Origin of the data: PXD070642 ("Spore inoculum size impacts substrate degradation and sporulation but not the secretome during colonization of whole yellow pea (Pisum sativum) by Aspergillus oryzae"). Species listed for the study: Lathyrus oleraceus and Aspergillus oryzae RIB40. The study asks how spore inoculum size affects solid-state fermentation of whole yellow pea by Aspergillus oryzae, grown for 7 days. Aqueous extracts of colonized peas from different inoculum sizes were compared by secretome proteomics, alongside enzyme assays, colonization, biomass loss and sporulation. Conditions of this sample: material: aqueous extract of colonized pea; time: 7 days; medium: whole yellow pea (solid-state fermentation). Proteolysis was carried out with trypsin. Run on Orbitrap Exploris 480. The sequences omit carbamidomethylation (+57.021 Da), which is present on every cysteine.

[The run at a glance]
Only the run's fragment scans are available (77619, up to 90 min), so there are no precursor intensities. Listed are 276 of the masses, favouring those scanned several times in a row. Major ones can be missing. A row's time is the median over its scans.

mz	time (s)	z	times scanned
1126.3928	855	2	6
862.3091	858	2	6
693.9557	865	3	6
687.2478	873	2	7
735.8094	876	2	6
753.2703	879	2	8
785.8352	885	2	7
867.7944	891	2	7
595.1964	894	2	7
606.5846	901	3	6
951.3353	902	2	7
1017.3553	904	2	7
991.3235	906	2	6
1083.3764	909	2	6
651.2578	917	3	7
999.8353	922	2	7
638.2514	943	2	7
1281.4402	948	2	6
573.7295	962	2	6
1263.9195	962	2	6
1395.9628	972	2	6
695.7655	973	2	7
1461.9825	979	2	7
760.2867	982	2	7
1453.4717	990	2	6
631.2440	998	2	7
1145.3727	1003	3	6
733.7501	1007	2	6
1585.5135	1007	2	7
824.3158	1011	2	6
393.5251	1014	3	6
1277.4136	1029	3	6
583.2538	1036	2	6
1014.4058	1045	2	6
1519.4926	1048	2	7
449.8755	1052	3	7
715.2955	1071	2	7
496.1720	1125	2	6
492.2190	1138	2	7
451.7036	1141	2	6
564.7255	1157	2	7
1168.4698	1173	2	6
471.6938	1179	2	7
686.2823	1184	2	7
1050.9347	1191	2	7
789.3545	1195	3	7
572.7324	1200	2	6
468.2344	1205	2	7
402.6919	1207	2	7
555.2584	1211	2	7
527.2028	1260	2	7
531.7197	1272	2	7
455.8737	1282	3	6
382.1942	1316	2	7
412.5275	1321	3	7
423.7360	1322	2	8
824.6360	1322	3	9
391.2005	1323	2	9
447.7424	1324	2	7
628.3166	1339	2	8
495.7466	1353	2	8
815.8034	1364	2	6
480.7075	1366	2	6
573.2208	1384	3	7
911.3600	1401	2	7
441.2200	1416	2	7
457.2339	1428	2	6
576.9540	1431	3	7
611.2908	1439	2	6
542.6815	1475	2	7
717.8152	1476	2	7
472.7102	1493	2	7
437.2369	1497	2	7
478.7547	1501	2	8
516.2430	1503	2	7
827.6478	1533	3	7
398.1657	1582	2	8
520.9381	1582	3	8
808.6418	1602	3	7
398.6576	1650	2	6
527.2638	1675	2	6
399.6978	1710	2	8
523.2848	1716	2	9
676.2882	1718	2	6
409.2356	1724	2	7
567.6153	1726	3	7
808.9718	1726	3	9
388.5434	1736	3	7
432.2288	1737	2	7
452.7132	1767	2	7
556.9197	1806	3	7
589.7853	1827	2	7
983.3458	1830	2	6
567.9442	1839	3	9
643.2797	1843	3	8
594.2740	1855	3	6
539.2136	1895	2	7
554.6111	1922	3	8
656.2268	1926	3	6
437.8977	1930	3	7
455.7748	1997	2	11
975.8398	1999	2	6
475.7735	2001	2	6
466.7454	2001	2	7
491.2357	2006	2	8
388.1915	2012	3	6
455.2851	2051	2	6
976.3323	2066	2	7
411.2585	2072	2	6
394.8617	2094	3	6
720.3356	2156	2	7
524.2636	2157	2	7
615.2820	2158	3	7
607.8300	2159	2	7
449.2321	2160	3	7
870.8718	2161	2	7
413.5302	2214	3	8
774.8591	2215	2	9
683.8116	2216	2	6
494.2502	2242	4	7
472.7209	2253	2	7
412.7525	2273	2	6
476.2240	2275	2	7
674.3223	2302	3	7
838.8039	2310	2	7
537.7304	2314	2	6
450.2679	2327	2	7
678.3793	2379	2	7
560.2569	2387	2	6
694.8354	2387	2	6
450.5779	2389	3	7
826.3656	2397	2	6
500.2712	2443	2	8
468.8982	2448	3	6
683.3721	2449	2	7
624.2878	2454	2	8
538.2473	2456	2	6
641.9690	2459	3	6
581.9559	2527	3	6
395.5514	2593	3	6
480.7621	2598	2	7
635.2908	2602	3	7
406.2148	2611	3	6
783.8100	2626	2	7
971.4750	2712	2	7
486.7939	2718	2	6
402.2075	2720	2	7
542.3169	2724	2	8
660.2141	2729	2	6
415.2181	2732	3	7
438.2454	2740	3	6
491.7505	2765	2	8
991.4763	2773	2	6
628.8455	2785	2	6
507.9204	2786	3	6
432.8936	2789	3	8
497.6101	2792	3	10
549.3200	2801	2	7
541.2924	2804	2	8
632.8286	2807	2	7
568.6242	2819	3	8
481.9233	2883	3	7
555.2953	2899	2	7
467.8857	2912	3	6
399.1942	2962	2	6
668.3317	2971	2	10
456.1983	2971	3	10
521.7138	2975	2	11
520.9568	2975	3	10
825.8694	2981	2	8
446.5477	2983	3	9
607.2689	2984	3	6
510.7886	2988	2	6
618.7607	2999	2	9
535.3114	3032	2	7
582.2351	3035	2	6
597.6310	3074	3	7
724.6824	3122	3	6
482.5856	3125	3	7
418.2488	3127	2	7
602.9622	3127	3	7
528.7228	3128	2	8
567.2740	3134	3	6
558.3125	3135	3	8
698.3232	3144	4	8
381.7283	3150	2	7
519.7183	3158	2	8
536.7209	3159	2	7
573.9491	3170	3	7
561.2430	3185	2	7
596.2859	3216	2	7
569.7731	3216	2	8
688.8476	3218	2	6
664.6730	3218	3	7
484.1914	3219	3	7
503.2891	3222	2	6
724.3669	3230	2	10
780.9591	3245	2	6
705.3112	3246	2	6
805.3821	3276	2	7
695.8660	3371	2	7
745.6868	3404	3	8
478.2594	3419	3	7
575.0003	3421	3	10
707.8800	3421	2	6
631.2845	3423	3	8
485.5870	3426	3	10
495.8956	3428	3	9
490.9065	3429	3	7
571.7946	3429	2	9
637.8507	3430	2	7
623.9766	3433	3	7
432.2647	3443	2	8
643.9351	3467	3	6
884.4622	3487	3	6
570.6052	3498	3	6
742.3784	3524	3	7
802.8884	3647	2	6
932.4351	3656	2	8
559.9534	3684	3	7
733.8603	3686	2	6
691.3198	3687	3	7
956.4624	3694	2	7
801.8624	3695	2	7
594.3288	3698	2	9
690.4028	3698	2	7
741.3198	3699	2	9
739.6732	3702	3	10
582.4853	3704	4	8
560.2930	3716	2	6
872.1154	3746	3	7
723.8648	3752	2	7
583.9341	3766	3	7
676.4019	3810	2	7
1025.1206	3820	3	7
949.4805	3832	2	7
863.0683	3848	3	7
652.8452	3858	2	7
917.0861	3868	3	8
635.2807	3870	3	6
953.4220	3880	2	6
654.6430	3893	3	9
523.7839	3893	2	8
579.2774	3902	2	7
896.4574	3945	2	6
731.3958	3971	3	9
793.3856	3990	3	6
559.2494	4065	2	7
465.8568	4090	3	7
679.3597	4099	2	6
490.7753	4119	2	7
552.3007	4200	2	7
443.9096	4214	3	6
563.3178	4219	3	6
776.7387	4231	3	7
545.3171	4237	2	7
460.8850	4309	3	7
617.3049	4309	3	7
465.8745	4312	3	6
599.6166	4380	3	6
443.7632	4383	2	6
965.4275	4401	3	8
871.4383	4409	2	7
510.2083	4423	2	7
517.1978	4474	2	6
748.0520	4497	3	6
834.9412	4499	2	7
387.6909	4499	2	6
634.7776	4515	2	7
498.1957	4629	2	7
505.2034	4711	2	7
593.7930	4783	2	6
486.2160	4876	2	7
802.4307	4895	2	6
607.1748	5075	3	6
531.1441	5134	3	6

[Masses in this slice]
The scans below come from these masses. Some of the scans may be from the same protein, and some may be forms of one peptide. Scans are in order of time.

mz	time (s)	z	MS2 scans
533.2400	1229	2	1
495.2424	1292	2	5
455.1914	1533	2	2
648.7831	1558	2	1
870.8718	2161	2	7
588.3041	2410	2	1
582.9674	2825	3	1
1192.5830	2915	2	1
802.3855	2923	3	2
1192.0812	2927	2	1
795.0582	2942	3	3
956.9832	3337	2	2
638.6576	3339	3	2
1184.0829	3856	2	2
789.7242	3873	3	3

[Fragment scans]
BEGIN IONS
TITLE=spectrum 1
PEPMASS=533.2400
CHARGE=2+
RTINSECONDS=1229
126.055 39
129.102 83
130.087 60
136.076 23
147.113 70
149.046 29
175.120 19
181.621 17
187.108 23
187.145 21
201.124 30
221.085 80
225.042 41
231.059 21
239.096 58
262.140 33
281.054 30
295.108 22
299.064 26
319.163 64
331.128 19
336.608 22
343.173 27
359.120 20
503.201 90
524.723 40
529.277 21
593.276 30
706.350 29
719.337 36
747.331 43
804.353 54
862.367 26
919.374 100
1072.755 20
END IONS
Peptide call: RGECPFGDK, 85%
Annotation: 129.10 = y1-H2O; 130.09 = y1-NH3; 147.11 = y1; 262.14 = y2; 319.16 = y3; 343.17 = b3; 503.20 = b4; 524.72 = parent-NH3 2+; 747.33 = b6; 804.35 = b7; 919.37 = b8

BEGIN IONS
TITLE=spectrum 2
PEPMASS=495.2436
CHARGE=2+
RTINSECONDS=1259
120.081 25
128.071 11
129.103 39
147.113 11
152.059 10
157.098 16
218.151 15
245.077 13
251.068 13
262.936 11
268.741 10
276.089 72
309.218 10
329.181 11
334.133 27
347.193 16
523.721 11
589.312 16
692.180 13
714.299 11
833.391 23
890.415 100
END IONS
Peptide call: VGDEEIEAK, 99%
Annotation: 129.10 = a2; 147.11 = y1; 157.10 = b2; 218.15 = y2; 245.08 = internal DE; 329.18 = y3-H2O; 347.19 = y3; 833.39 = y7; 890.42 = y8

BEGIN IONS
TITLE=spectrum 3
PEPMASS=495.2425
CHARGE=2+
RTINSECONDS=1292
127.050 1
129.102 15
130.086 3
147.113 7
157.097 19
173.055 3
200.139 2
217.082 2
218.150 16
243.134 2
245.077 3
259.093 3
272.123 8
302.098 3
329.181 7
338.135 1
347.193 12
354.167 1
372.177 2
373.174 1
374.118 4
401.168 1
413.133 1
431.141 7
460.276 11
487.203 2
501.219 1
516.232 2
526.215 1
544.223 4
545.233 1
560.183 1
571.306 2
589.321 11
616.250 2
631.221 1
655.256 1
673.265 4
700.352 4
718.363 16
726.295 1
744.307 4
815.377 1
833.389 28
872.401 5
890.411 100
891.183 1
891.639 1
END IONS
The same precursor as scan 2. The peaks in common include scan 2's b2, y1, y2, y3, y7 and y8.
Peptide call: VGDEEIEAK, 99%
Annotation: 129.10 = a2; 130.09 = y1-NH3; 147.11 = y1; 157.10 = b2; 173.06 = internal GD; 200.14 = y2-H2O; 217.08 = internal DE-CO; 218.15 = y2; 243.13 = internal EI; 245.08 = internal DE; 259.09 = internal EE; 272.12 = b3; 302.10 = internal GDE; 329.18 = y3-H2O; 347.19 = y3; 354.17 = internal EEI-H2O; 372.18 = internal EEI; 373.17 = a4; 374.12 = internal DEE; 401.17 = b4; 431.14 = internal GDEE; 460.28 = y4; 487.20 = internal DEEI; 501.22 = internal EEIE; 571.31 = y5-H2O; 589.32 = y5; 700.35 = y6-H2O; 718.36 = y6; 815.38 = y7-H2O; 833.39 = y7; 872.40 = y8-H2O; 890.41 = y8

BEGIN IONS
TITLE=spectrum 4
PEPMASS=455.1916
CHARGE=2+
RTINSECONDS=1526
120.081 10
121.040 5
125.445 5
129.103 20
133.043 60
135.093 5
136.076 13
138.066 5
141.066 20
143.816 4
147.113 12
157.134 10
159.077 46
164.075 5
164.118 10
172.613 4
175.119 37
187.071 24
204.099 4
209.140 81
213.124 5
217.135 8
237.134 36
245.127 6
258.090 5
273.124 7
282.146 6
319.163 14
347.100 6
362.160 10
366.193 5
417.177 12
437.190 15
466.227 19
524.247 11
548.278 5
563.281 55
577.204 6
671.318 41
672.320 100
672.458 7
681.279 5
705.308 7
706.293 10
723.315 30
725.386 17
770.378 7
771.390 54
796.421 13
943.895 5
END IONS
Compared with scan 1, this peptide measures about 156.10 Da lighter. Recurring here: that scan's y1 and y3. Shifted by that mass: scan 1's b3 to 187.07 (b2 here), b4 to 347.10 (b3 here).
Peptide call: GECPFGDK, 98%
Annotation: 120.08 = Imm-F; 129.10 = y1-H2O; 133.04 = Imm-C(cam); 147.11 = y1; 159.08 = a2; 187.07 = b2; 282.15 = y5 2+; 319.16 = y3; 347.10 = b3; 362.16 = y6 2+; 417.18 = internal PFGD; 466.23 = y4; 563.28 = y5; 705.31 = y6-H2O; 706.29 = y6-NH3; 723.32 = y6

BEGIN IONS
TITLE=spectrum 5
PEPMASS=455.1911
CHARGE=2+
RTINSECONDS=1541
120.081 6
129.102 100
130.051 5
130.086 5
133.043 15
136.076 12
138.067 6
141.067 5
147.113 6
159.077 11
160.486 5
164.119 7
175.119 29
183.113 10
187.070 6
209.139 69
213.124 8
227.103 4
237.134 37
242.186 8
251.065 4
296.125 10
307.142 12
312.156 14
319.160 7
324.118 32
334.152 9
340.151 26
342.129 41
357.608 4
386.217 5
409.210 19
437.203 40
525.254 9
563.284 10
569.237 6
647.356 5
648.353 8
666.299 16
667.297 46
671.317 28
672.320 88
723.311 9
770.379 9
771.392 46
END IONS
Same precursor as scan 4 and at about the same time. The peaks in common include that scan's b2, y1, y3, y5 and y6.
Peptide call: GECPFGDK, 65%
Annotation: 120.08 = Imm-F; 129.10 = y1-H2O; 130.09 = y1-NH3; 133.04 = Imm-C(cam); 147.11 = y1; 159.08 = a2; 187.07 = b2; 319.16 = y3; 563.28 = y5; 723.31 = y6

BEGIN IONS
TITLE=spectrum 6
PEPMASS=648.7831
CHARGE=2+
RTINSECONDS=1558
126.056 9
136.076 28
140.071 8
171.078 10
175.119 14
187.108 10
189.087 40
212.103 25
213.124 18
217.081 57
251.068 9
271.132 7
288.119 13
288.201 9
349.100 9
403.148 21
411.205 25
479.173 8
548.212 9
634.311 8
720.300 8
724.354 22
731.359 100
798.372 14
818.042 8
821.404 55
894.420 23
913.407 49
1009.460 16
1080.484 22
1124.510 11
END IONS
Peptide call: SEADYPSDVEGK, 90%
Annotation: 136.08 = Imm-Y; 187.11 = y2-NH3; 189.09 = a2; 217.08 = b2; 288.12 = b3; 403.15 = b4; 634.31 = y6; 731.36 = y7; 894.42 = y8; 1009.46 = y9; 1080.48 = y10

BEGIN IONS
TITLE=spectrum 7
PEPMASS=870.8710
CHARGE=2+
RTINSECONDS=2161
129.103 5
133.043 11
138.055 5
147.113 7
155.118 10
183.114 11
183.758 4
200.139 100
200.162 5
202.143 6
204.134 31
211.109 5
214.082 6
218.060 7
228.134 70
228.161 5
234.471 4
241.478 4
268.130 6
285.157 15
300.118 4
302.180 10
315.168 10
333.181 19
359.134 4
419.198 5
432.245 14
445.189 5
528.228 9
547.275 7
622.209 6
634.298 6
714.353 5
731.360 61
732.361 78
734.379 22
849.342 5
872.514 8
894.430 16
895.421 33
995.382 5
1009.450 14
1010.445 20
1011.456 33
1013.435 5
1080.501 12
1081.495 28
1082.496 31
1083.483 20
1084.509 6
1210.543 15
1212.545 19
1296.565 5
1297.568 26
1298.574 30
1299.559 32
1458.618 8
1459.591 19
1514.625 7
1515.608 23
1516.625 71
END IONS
Against scan 6, the neutral mass is about 444.18 Da heavier. Shared peaks include that scan's y6, y7, y8, y9 and y10.
Peptide call: NLGCSEADYPSDVEGK, 99%
Annotation: 129.10 = y1-H2O; 133.04 = Imm-C(cam); 147.11 = y1; 200.14 = a2; 204.13 = y2; 211.11 = b2-NH3; 228.13 = b2; 268.13 = b3-NH3; 285.16 = b3; 300.12 = internal PSD; 315.17 = y3-H2O; 333.18 = y3; 432.25 = y4; 445.19 = b4; 528.23 = internal PSDVE; 547.28 = y5; 634.30 = y6; 731.36 = y7; 894.43 = y8; 1009.45 = y9; 1080.50 = y10; 1296.57 = y12

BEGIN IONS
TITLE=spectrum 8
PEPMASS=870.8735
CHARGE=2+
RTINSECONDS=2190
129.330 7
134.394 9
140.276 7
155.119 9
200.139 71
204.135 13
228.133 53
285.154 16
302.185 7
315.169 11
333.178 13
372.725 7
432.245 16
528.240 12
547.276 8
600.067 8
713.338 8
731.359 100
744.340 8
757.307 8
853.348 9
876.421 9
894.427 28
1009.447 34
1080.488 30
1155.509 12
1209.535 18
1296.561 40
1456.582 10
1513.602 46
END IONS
Same precursor as scan 7 and at about the same time. Recurring here: that scan's y3, y4, y5, y7, y8, y9, y10 and y12.
Peptide call: NLGCSEADYPSDVEGK, 99%
Annotation: 200.14 = a2; 204.14 = y2; 228.13 = b2; 285.15 = b3; 315.17 = y3-H2O; 333.18 = y3; 432.25 = y4; 547.28 = y5; 713.34 = y7-H2O; 731.36 = y7; 757.31 = y14 2+; 876.42 = y8-H2O; 894.43 = y8; 1009.45 = y9; 1080.49 = y10; 1209.54 = y11; 1296.56 = y12; 1456.58 = y13; 1513.60 = y14

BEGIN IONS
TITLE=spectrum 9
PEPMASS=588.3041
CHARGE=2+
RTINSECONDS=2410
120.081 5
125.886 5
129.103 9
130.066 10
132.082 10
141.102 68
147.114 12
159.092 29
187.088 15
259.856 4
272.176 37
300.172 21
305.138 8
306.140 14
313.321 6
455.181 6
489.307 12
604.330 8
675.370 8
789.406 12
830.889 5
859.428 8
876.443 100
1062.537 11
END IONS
Peptide call: LWSNADQTLK, 99%
Annotation: 129.10 = y1-H2O; 147.11 = y1; 159.09 = Imm-W; 272.18 = a2; 300.17 = b2; 489.31 = y4; 604.33 = y5; 675.37 = y6; 789.41 = y7; 859.43 = y8-NH3; 876.44 = y8; 1062.54 = y9

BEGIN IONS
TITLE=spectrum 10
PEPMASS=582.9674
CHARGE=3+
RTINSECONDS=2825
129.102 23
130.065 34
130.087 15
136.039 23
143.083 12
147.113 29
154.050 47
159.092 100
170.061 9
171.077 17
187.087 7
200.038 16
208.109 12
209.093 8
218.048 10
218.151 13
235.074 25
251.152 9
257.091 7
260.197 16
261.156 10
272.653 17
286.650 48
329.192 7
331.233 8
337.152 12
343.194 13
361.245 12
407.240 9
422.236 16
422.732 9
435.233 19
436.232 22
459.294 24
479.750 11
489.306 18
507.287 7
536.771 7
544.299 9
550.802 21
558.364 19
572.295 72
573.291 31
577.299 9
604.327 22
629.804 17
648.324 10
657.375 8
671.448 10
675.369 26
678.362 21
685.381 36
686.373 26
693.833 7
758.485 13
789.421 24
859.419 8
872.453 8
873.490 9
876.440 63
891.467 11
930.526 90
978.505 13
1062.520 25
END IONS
Peptide call: none found

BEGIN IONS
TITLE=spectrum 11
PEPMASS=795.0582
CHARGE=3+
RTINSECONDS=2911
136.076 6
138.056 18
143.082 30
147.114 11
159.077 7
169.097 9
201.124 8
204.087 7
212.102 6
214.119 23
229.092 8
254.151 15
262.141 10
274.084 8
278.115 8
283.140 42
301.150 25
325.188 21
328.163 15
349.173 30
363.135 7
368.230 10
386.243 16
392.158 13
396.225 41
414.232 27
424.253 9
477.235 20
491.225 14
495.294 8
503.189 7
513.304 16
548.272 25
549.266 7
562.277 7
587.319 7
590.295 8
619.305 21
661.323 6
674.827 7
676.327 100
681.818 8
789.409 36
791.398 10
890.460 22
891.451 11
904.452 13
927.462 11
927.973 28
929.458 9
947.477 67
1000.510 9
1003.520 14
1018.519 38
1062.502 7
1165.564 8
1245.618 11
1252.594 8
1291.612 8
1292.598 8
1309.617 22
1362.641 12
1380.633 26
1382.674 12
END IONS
Peptide call: AAASIVYNNVAGSM[+15.9949]AGTLGAAQSDK, 99%
Annotation: 136.08 = Imm-Y; 143.08 = b2; 147.11 = y1; 159.08 = internal AS; 201.12 = internal SI; 214.12 = b3; 229.09 = internal NN; 262.14 = y2; 278.12 = internal YN; 283.14 = b4-H2O; 301.15 = b4; 328.16 = internal NNV; 349.17 = y3; 363.14 = internal AGSM[+15.9949]; 386.24 = a5; 392.16 = internal YNN; 396.23 = b5-H2O; 414.23 = b5; 477.24 = y4; 491.23 = internal VYNN; 495.29 = b6-H2O; 513.30 = b6; 548.27 = y5; 619.31 = y6; 676.33 = y7; 681.82 = y15-H2O 2+; 789.41 = y8; 890.46 = y9; 904.45 = b9; 929.46 = y10-H2O; 947.48 = y10; 1000.51 = y11-H2O; 1003.52 = b10; 1018.52 = y11; 1165.56 = y12; 1245.62 = y14-CH4SO; 1252.59 = y13; 1291.61 = y14-H2O; 1292.60 = y14-NH3; 1309.62 = y14; 1362.64 = y15-H2O; 1380.63 = y15

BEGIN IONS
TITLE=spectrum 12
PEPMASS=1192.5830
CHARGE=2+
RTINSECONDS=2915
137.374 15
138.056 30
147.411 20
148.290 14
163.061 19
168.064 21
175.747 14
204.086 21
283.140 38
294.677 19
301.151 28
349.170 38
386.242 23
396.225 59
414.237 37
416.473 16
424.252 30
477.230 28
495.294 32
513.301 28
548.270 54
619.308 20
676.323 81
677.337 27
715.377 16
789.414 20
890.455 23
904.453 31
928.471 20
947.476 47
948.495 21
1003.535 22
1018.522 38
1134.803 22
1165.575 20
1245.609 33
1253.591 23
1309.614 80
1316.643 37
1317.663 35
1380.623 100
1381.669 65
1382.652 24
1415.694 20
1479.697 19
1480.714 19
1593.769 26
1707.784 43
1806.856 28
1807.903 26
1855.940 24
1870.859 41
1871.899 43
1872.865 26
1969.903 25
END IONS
Peptide call: AAASIVYNNVAGSM[+15.9949]AGTLGAAQSDK via the M+1 peak, 99%
Annotation: 283.14 = b4-H2O; 301.15 = b4; 349.17 = y3; 386.24 = a5; 396.23 = b5-H2O; 414.24 = b5; 477.23 = y4; 495.29 = b6-H2O; 513.30 = b6; 548.27 = y5; 619.31 = y6; 676.32 = y7; 789.41 = y8; 890.46 = y9; 904.45 = b9; 947.48 = y10; 1003.54 = b10; 1018.52 = y11; 1165.58 = y12; 1245.61 = y14-CH4SO; 1309.61 = y14; 1316.64 = y15-CH4SO; 1380.62 = y15; 1479.70 = y16; 1593.77 = y17; 1707.78 = y18; 1806.86 = y19-CH4SO; 1870.86 = y19; 1969.90 = y20

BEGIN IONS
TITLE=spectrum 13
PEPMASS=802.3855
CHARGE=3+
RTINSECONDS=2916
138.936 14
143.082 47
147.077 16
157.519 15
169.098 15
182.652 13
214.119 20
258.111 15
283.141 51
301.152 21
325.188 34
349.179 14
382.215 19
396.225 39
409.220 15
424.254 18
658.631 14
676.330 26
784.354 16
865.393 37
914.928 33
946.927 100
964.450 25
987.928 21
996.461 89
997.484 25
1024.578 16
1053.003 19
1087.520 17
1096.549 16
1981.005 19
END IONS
Peptide call: not identified

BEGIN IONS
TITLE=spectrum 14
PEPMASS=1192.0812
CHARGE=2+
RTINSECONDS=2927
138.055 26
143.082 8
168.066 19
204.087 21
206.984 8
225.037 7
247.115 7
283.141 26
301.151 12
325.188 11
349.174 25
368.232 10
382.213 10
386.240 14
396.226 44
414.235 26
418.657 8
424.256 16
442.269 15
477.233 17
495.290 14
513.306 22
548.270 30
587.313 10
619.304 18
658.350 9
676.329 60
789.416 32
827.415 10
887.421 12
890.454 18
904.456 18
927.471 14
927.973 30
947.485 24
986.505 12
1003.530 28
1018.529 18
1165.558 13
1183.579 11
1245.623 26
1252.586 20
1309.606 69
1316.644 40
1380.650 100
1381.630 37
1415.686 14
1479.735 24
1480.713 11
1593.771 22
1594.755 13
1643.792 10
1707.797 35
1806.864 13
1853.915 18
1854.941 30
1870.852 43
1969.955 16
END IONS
The same neutral mass as scan 11, in a different charge state and at about the same time. Recurring here: that scan's y8, y9, y10, y11, y12, y13, y14 and y15.
Peptide call: AAASIVYNNVAGSM[+15.9949]AGTLGAAQSDK, 99%
Annotation: 143.08 = b2; 283.14 = b4-H2O; 301.15 = b4; 349.17 = y3; 386.24 = a5; 396.23 = b5-H2O; 414.24 = b5; 477.23 = y4; 495.29 = b6-H2O; 513.31 = b6; 548.27 = y5; 619.30 = y6; 658.35 = b7-H2O; 676.33 = y7; 789.42 = y8; 887.42 = b9-NH3; 890.45 = y9; 904.46 = b9; 947.49 = y10; 986.51 = b10-NH3; 1003.53 = b10; 1018.53 = y11; 1165.56 = y12; 1183.58 = parent-NH3 2+; 1252.59 = y13; 1309.61 = y14; 1316.64 = y15-CH4SO; 1380.65 = y15; 1479.74 = y16; 1593.77 = y17; 1594.76 = b17; 1707.80 = y18; 1806.86 = y19-CH4SO; 1870.85 = y19; 1969.96 = y20

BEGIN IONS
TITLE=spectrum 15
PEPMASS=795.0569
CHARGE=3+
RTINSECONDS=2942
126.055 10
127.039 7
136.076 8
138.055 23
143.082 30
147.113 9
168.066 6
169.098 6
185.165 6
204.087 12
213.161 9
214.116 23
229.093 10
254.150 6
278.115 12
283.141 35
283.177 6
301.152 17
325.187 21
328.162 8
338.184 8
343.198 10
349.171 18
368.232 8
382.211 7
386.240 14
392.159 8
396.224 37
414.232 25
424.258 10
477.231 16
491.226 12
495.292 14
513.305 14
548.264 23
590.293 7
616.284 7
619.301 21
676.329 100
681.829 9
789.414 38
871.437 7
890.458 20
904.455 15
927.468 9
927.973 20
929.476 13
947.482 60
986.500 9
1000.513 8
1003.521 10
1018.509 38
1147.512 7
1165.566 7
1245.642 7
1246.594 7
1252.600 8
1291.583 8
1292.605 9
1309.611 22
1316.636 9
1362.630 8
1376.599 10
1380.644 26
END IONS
The same neutral mass as scan 14, in a different charge state and at about the same time. Recurring here: that scan's y8, y9, y10, y11, y12, y13, y14 and y15.
Peptide call: AAASIVYNNVAGSM[+15.9949]AGTLGAAQSDK, 99%
Annotation: 136.08 = Imm-Y; 143.08 = b2; 147.11 = y1; 185.17 = internal IV-CO; 213.16 = internal IV; 214.12 = b3; 229.09 = internal NN; 278.12 = internal YN; 283.14 = b4-H2O; 301.15 = b4; 328.16 = internal NNV; 343.20 = internal AASI; 349.17 = y3; 386.24 = a5; 392.16 = internal YNN; 396.22 = b5-H2O; 414.23 = b5; 477.23 = y4; 491.23 = internal VYNN; 495.29 = b6-H2O; 513.31 = b6; 548.26 = y5; 619.30 = y6; 676.33 = y7; 681.83 = y15-H2O 2+; 789.41 = y8; 890.46 = y9; 904.46 = b9; 929.48 = y10-H2O; 947.48 = y10; 986.50 = b10-NH3; 1000.51 = y11-H2O; 1003.52 = b10; 1018.51 = y11; 1165.57 = y12; 1252.60 = y13; 1291.58 = y14-H2O; 1309.61 = y14; 1362.63 = y15-H2O; 1380.64 = y15

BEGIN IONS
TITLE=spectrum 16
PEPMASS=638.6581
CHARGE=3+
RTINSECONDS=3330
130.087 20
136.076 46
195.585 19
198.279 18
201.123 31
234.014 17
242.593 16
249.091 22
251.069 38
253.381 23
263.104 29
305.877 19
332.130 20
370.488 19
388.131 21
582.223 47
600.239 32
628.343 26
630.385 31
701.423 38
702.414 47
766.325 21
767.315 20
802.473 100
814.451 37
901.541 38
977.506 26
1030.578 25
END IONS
Peptide call: TM[+15.9949]TYSPSVEVTADVAVVK via the M+1 peak, 90%
Annotation: 130.09 = y1-NH3; 136.08 = Imm-Y; 201.12 = internal VT; 249.09 = b2; 332.13 = b3-H2O; 582.22 = b5-H2O; 600.24 = b5; 630.39 = y6; 701.42 = y7; 802.47 = y8; 901.54 = y9; 1030.58 = y10

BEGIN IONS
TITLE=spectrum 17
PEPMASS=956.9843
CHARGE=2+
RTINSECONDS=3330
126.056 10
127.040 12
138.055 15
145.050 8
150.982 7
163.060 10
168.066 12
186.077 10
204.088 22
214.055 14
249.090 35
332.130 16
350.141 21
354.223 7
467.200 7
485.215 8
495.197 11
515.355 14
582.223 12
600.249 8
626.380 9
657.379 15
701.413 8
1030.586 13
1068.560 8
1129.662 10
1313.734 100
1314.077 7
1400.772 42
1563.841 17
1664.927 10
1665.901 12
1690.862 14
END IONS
Peptide call: TM[+15.9949]TYSPSVEVTADVAVVK, 90%
Annotation: 249.09 = b2; 332.13 = b3-H2O; 350.14 = b3; 495.20 = b4-H2O; 515.36 = y5; 582.22 = b5-H2O; 600.25 = b5; 657.38 = y13 2+; 701.41 = y7; 1030.59 = y10; 1129.66 = y11; 1313.73 = y13; 1400.77 = y14; 1563.84 = y15

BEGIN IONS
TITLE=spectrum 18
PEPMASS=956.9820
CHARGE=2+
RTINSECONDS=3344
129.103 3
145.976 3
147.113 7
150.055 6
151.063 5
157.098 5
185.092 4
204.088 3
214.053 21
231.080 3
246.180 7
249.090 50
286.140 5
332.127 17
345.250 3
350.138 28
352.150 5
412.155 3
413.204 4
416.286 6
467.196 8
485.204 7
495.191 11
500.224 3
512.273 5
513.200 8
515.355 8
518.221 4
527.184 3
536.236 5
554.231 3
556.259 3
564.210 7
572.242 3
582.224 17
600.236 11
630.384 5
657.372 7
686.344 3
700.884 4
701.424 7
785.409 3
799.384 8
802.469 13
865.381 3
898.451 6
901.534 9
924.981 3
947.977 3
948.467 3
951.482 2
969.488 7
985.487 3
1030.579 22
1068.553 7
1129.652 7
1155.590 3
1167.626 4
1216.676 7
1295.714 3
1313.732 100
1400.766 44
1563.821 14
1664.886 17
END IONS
Same precursor as scan 17 and at about the same time. Shared peaks include scan 17's y5, y7, y10, y11, y13, y13 2+, y14 and y15.
Peptide call: TM[+15.9949]TYSPSVEVTADVAVVK, 99%
Annotation: 129.10 = y1-H2O; 147.11 = y1; 185.09 = b2-CH4SO; 231.08 = b2-H2O; 246.18 = y2; 249.09 = b2; 286.14 = b3-CH4SO; 332.13 = b3-H2O; 345.25 = y3; 350.14 = b3; 352.15 = internal TYS; 412.16 = internal M[+15.9949]TY; 413.20 = internal PSVE; 416.29 = y4; 485.20 = a4; 495.19 = b4-H2O; 512.27 = internal PSVEV; 513.20 = b4; 515.36 = y5; 536.24 = b5-CH4SO; 572.24 = a5; 582.22 = b5-H2O; 600.24 = b5; 630.38 = y6; 657.37 = y13 2+; 700.88 = y14 2+; 701.42 = y7; 802.47 = y8; 865.38 = b8-H2O; 901.53 = y9; 924.98 = parent-CH4SO 2+; 947.98 = parent-H2O 2+; 948.47 = parent-NH3 2+; 1030.58 = y10; 1129.65 = y11; 1216.68 = y12; 1295.71 = y13-H2O; 1313.73 = y13; 1400.77 = y14; 1563.82 = y15; 1664.89 = y16

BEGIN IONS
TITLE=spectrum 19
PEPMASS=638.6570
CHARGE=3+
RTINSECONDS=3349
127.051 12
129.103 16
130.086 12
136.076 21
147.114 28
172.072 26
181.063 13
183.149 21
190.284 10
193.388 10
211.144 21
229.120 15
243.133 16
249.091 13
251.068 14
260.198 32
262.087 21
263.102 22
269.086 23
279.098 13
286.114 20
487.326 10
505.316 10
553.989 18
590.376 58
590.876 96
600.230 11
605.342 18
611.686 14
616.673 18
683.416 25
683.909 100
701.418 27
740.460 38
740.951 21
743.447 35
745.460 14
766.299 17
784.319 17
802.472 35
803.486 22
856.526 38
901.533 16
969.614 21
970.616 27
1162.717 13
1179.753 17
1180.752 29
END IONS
Peptide call: TM[+15.9949]TYSPSVEVTADVAVVK via the M+1 peak, 90%
Annotation: 129.10 = y1-H2O; 130.09 = y1-NH3; 136.08 = Imm-Y; 147.11 = y1; 249.09 = b2; 600.23 = b5; 683.42 = y7-H2O; 701.42 = y7; 766.30 = b7-H2O; 784.32 = b7; 802.47 = y8; 901.53 = y9

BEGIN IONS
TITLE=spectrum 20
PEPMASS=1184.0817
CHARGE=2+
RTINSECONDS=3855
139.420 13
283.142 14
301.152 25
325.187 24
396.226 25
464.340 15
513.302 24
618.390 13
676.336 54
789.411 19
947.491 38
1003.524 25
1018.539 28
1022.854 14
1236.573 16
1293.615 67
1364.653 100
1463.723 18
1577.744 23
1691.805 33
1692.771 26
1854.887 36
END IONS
Relative to scan 14, this peptide measures about 16.00 Da lighter. Recurring here: that scan's b4, b6, b10, y7, y8 and y10. Shifted by that mass: scan 14's y13 to 1236.57, y14 to 1293.62, y15 to 1364.65, y16 to 1463.72, y17 to 1577.74.
Peptide call: AAASIVYNNVAGSMAGTLGAAQSDK, 90%
Annotation: 283.14 = b4-H2O; 301.15 = b4; 396.23 = b5-H2O; 513.30 = b6; 676.34 = y7; 789.41 = y8; 947.49 = y10; 1003.52 = b10; 1236.57 = y13; 1293.62 = y14; 1364.65 = y15; 1463.72 = y16; 1577.74 = y17; 1691.81 = y18; 1854.89 = y19

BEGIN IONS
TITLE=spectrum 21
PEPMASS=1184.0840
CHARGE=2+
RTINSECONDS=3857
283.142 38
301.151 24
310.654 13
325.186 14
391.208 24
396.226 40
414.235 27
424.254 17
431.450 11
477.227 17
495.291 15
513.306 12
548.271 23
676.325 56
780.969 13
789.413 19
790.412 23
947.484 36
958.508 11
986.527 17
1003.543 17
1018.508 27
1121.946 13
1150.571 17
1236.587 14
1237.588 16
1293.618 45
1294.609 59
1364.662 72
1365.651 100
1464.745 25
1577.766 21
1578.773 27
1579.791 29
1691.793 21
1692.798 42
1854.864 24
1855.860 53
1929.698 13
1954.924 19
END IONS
The same precursor as scan 20 and at about the same time. The peaks in common include scan 20's y8, y10, y13, y14, y15, y17, y18 and y19.
Peptide call: AAASIVYNNVAGSMAGTLGAAQSDK, 99%
Annotation: 283.14 = b4-H2O; 301.15 = b4; 396.23 = b5-H2O; 414.24 = b5; 477.23 = y4; 495.29 = b6-H2O; 513.31 = b6; 548.27 = y5; 676.33 = y7; 789.41 = y8; 790.41 = b8; 947.48 = y10; 1018.51 = y11; 1236.59 = y13; 1237.59 = y13 isotope; 1293.62 = y14; 1364.66 = y15; 1577.77 = y17; 1578.77 = b17; 1691.79 = y18; 1692.80 = y18 isotope; 1854.86 = y19

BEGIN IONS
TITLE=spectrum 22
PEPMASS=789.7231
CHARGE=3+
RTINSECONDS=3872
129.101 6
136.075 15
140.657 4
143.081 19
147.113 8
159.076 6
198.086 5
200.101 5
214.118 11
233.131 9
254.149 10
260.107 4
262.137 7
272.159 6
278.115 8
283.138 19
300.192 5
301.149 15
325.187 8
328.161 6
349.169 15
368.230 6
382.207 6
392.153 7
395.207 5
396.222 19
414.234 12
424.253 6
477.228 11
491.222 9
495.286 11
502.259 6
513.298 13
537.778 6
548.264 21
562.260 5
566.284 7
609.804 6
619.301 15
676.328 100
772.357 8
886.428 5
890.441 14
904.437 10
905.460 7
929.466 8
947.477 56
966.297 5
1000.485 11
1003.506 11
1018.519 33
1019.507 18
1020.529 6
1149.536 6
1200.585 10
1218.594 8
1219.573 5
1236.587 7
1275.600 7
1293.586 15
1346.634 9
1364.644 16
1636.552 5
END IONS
Same neutral mass as scan 20, in a different charge state and at about the same time. Shared peaks include scan 20's b4, b6, b10, y7, y10, y13, y14 and y15.
Peptide call: AAASIVYNNVAGSMAGTLGAAQSDK, 99%
Annotation: 129.10 = y1-H2O; 136.08 = Imm-Y; 143.08 = b2; 147.11 = y1; 159.08 = internal AS; 200.10 = internal AQ; 214.12 = b3; 254.15 = internal ASI-H2O; 260.11 = internal MAG; 262.14 = y2; 272.16 = internal ASI; 283.14 = b4-H2O; 300.19 = internal SIV; 301.15 = b4; 328.16 = internal NNV; 349.17 = y3; 392.15 = internal YNN; 395.21 = y8 2+; 396.22 = b5-H2O; 414.23 = b5; 477.23 = y4; 491.22 = internal VYNN; 495.29 = b6-H2O; 513.30 = b6; 548.26 = y5; 566.28 = y12-H2O 2+; 609.80 = y13-H2O 2+; 619.30 = y6; 676.33 = y7; 886.43 = b9-H2O; 890.44 = y9; 904.44 = b9; 929.47 = y10-H2O; 947.48 = y10; 1000.49 = y11-H2O; 1003.51 = b10; 1018.52 = y11; 1149.54 = y12; 1200.59 = b13-H2O; 1218.59 = b13; 1219.57 = y13-NH3; 1236.59 = y13; 1275.60 = y14-H2O; 1293.59 = y14; 1346.63 = y15-H2O; 1364.64 = y15

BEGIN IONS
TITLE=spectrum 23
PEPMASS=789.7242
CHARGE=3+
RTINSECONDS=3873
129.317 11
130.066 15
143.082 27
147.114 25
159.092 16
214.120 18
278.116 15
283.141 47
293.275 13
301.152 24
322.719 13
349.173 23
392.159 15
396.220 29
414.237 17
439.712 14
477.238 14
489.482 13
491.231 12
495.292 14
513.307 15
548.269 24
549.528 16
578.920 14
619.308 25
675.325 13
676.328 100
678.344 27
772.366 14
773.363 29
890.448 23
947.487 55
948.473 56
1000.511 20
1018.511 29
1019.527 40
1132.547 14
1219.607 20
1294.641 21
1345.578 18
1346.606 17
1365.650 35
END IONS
The same neutral mass as scan 20, at another charge and at about the same time. Shared peaks include scan 20's b4, b6, y7 and y10.
Peptide call: AAASIVYNNVAGSMAGTLGAAQSDK, 99%
Annotation: 143.08 = b2; 147.11 = y1; 214.12 = b3; 278.12 = internal YN; 283.14 = b4-H2O; 301.15 = b4; 349.17 = y3; 392.16 = internal YNN; 396.22 = b5-H2O; 414.24 = b5; 477.24 = y4; 491.23 = internal VYNN; 495.29 = b6-H2O; 513.31 = b6; 548.27 = y5; 619.31 = y6; 676.33 = y7; 947.49 = y10; 1000.51 = y11-H2O; 1018.51 = y11; 1132.55 = y12-NH3

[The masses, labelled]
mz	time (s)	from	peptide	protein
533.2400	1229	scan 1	RGECPFGDK	lap2
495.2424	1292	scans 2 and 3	VGDEEIEAK	lap2
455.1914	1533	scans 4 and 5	GECPFGDK	lap2
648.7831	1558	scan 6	SEADYPSDVEGK	lap2
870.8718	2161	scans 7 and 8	NLGCSEADYPSDVEGK	lap2
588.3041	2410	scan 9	LWSNADQTLK	lap2
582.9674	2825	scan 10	unassigned	-
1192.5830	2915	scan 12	AAASIVYNNVAGSM[+15.9949]AGTLGAAQSDK via the M+1 peak	lap2
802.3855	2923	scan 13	unassigned	-
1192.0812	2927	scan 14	AAASIVYNNVAGSM[+15.9949]AGTLGAAQSDK	lap2
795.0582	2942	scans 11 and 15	AAASIVYNNVAGSM[+15.9949]AGTLGAAQSDK	lap2
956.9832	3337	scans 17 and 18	TM[+15.9949]TYSPSVEVTADVAVVK	lap2
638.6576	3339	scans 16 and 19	TM[+15.9949]TYSPSVEVTADVAVVK via the M+1 peak	lap2
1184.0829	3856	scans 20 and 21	AAASIVYNNVAGSMAGTLGAAQSDK	lap2
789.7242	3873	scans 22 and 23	AAASIVYNNVAGSMAGTLGAAQSDK	lap2

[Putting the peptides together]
- Scans 1, 2, 3, 4, 6, 7, 8, 9, 11, 12, 14, 15, 16, 17, 18, 19, 20, 21, 22 and 23: 8 peptides of probable leucine aminopeptidase 2 (lap2, Q2ULM2). These scans cover residues 87-139, 145-153 and 162-186 of its 496 residues. Scan 5 may belong here too.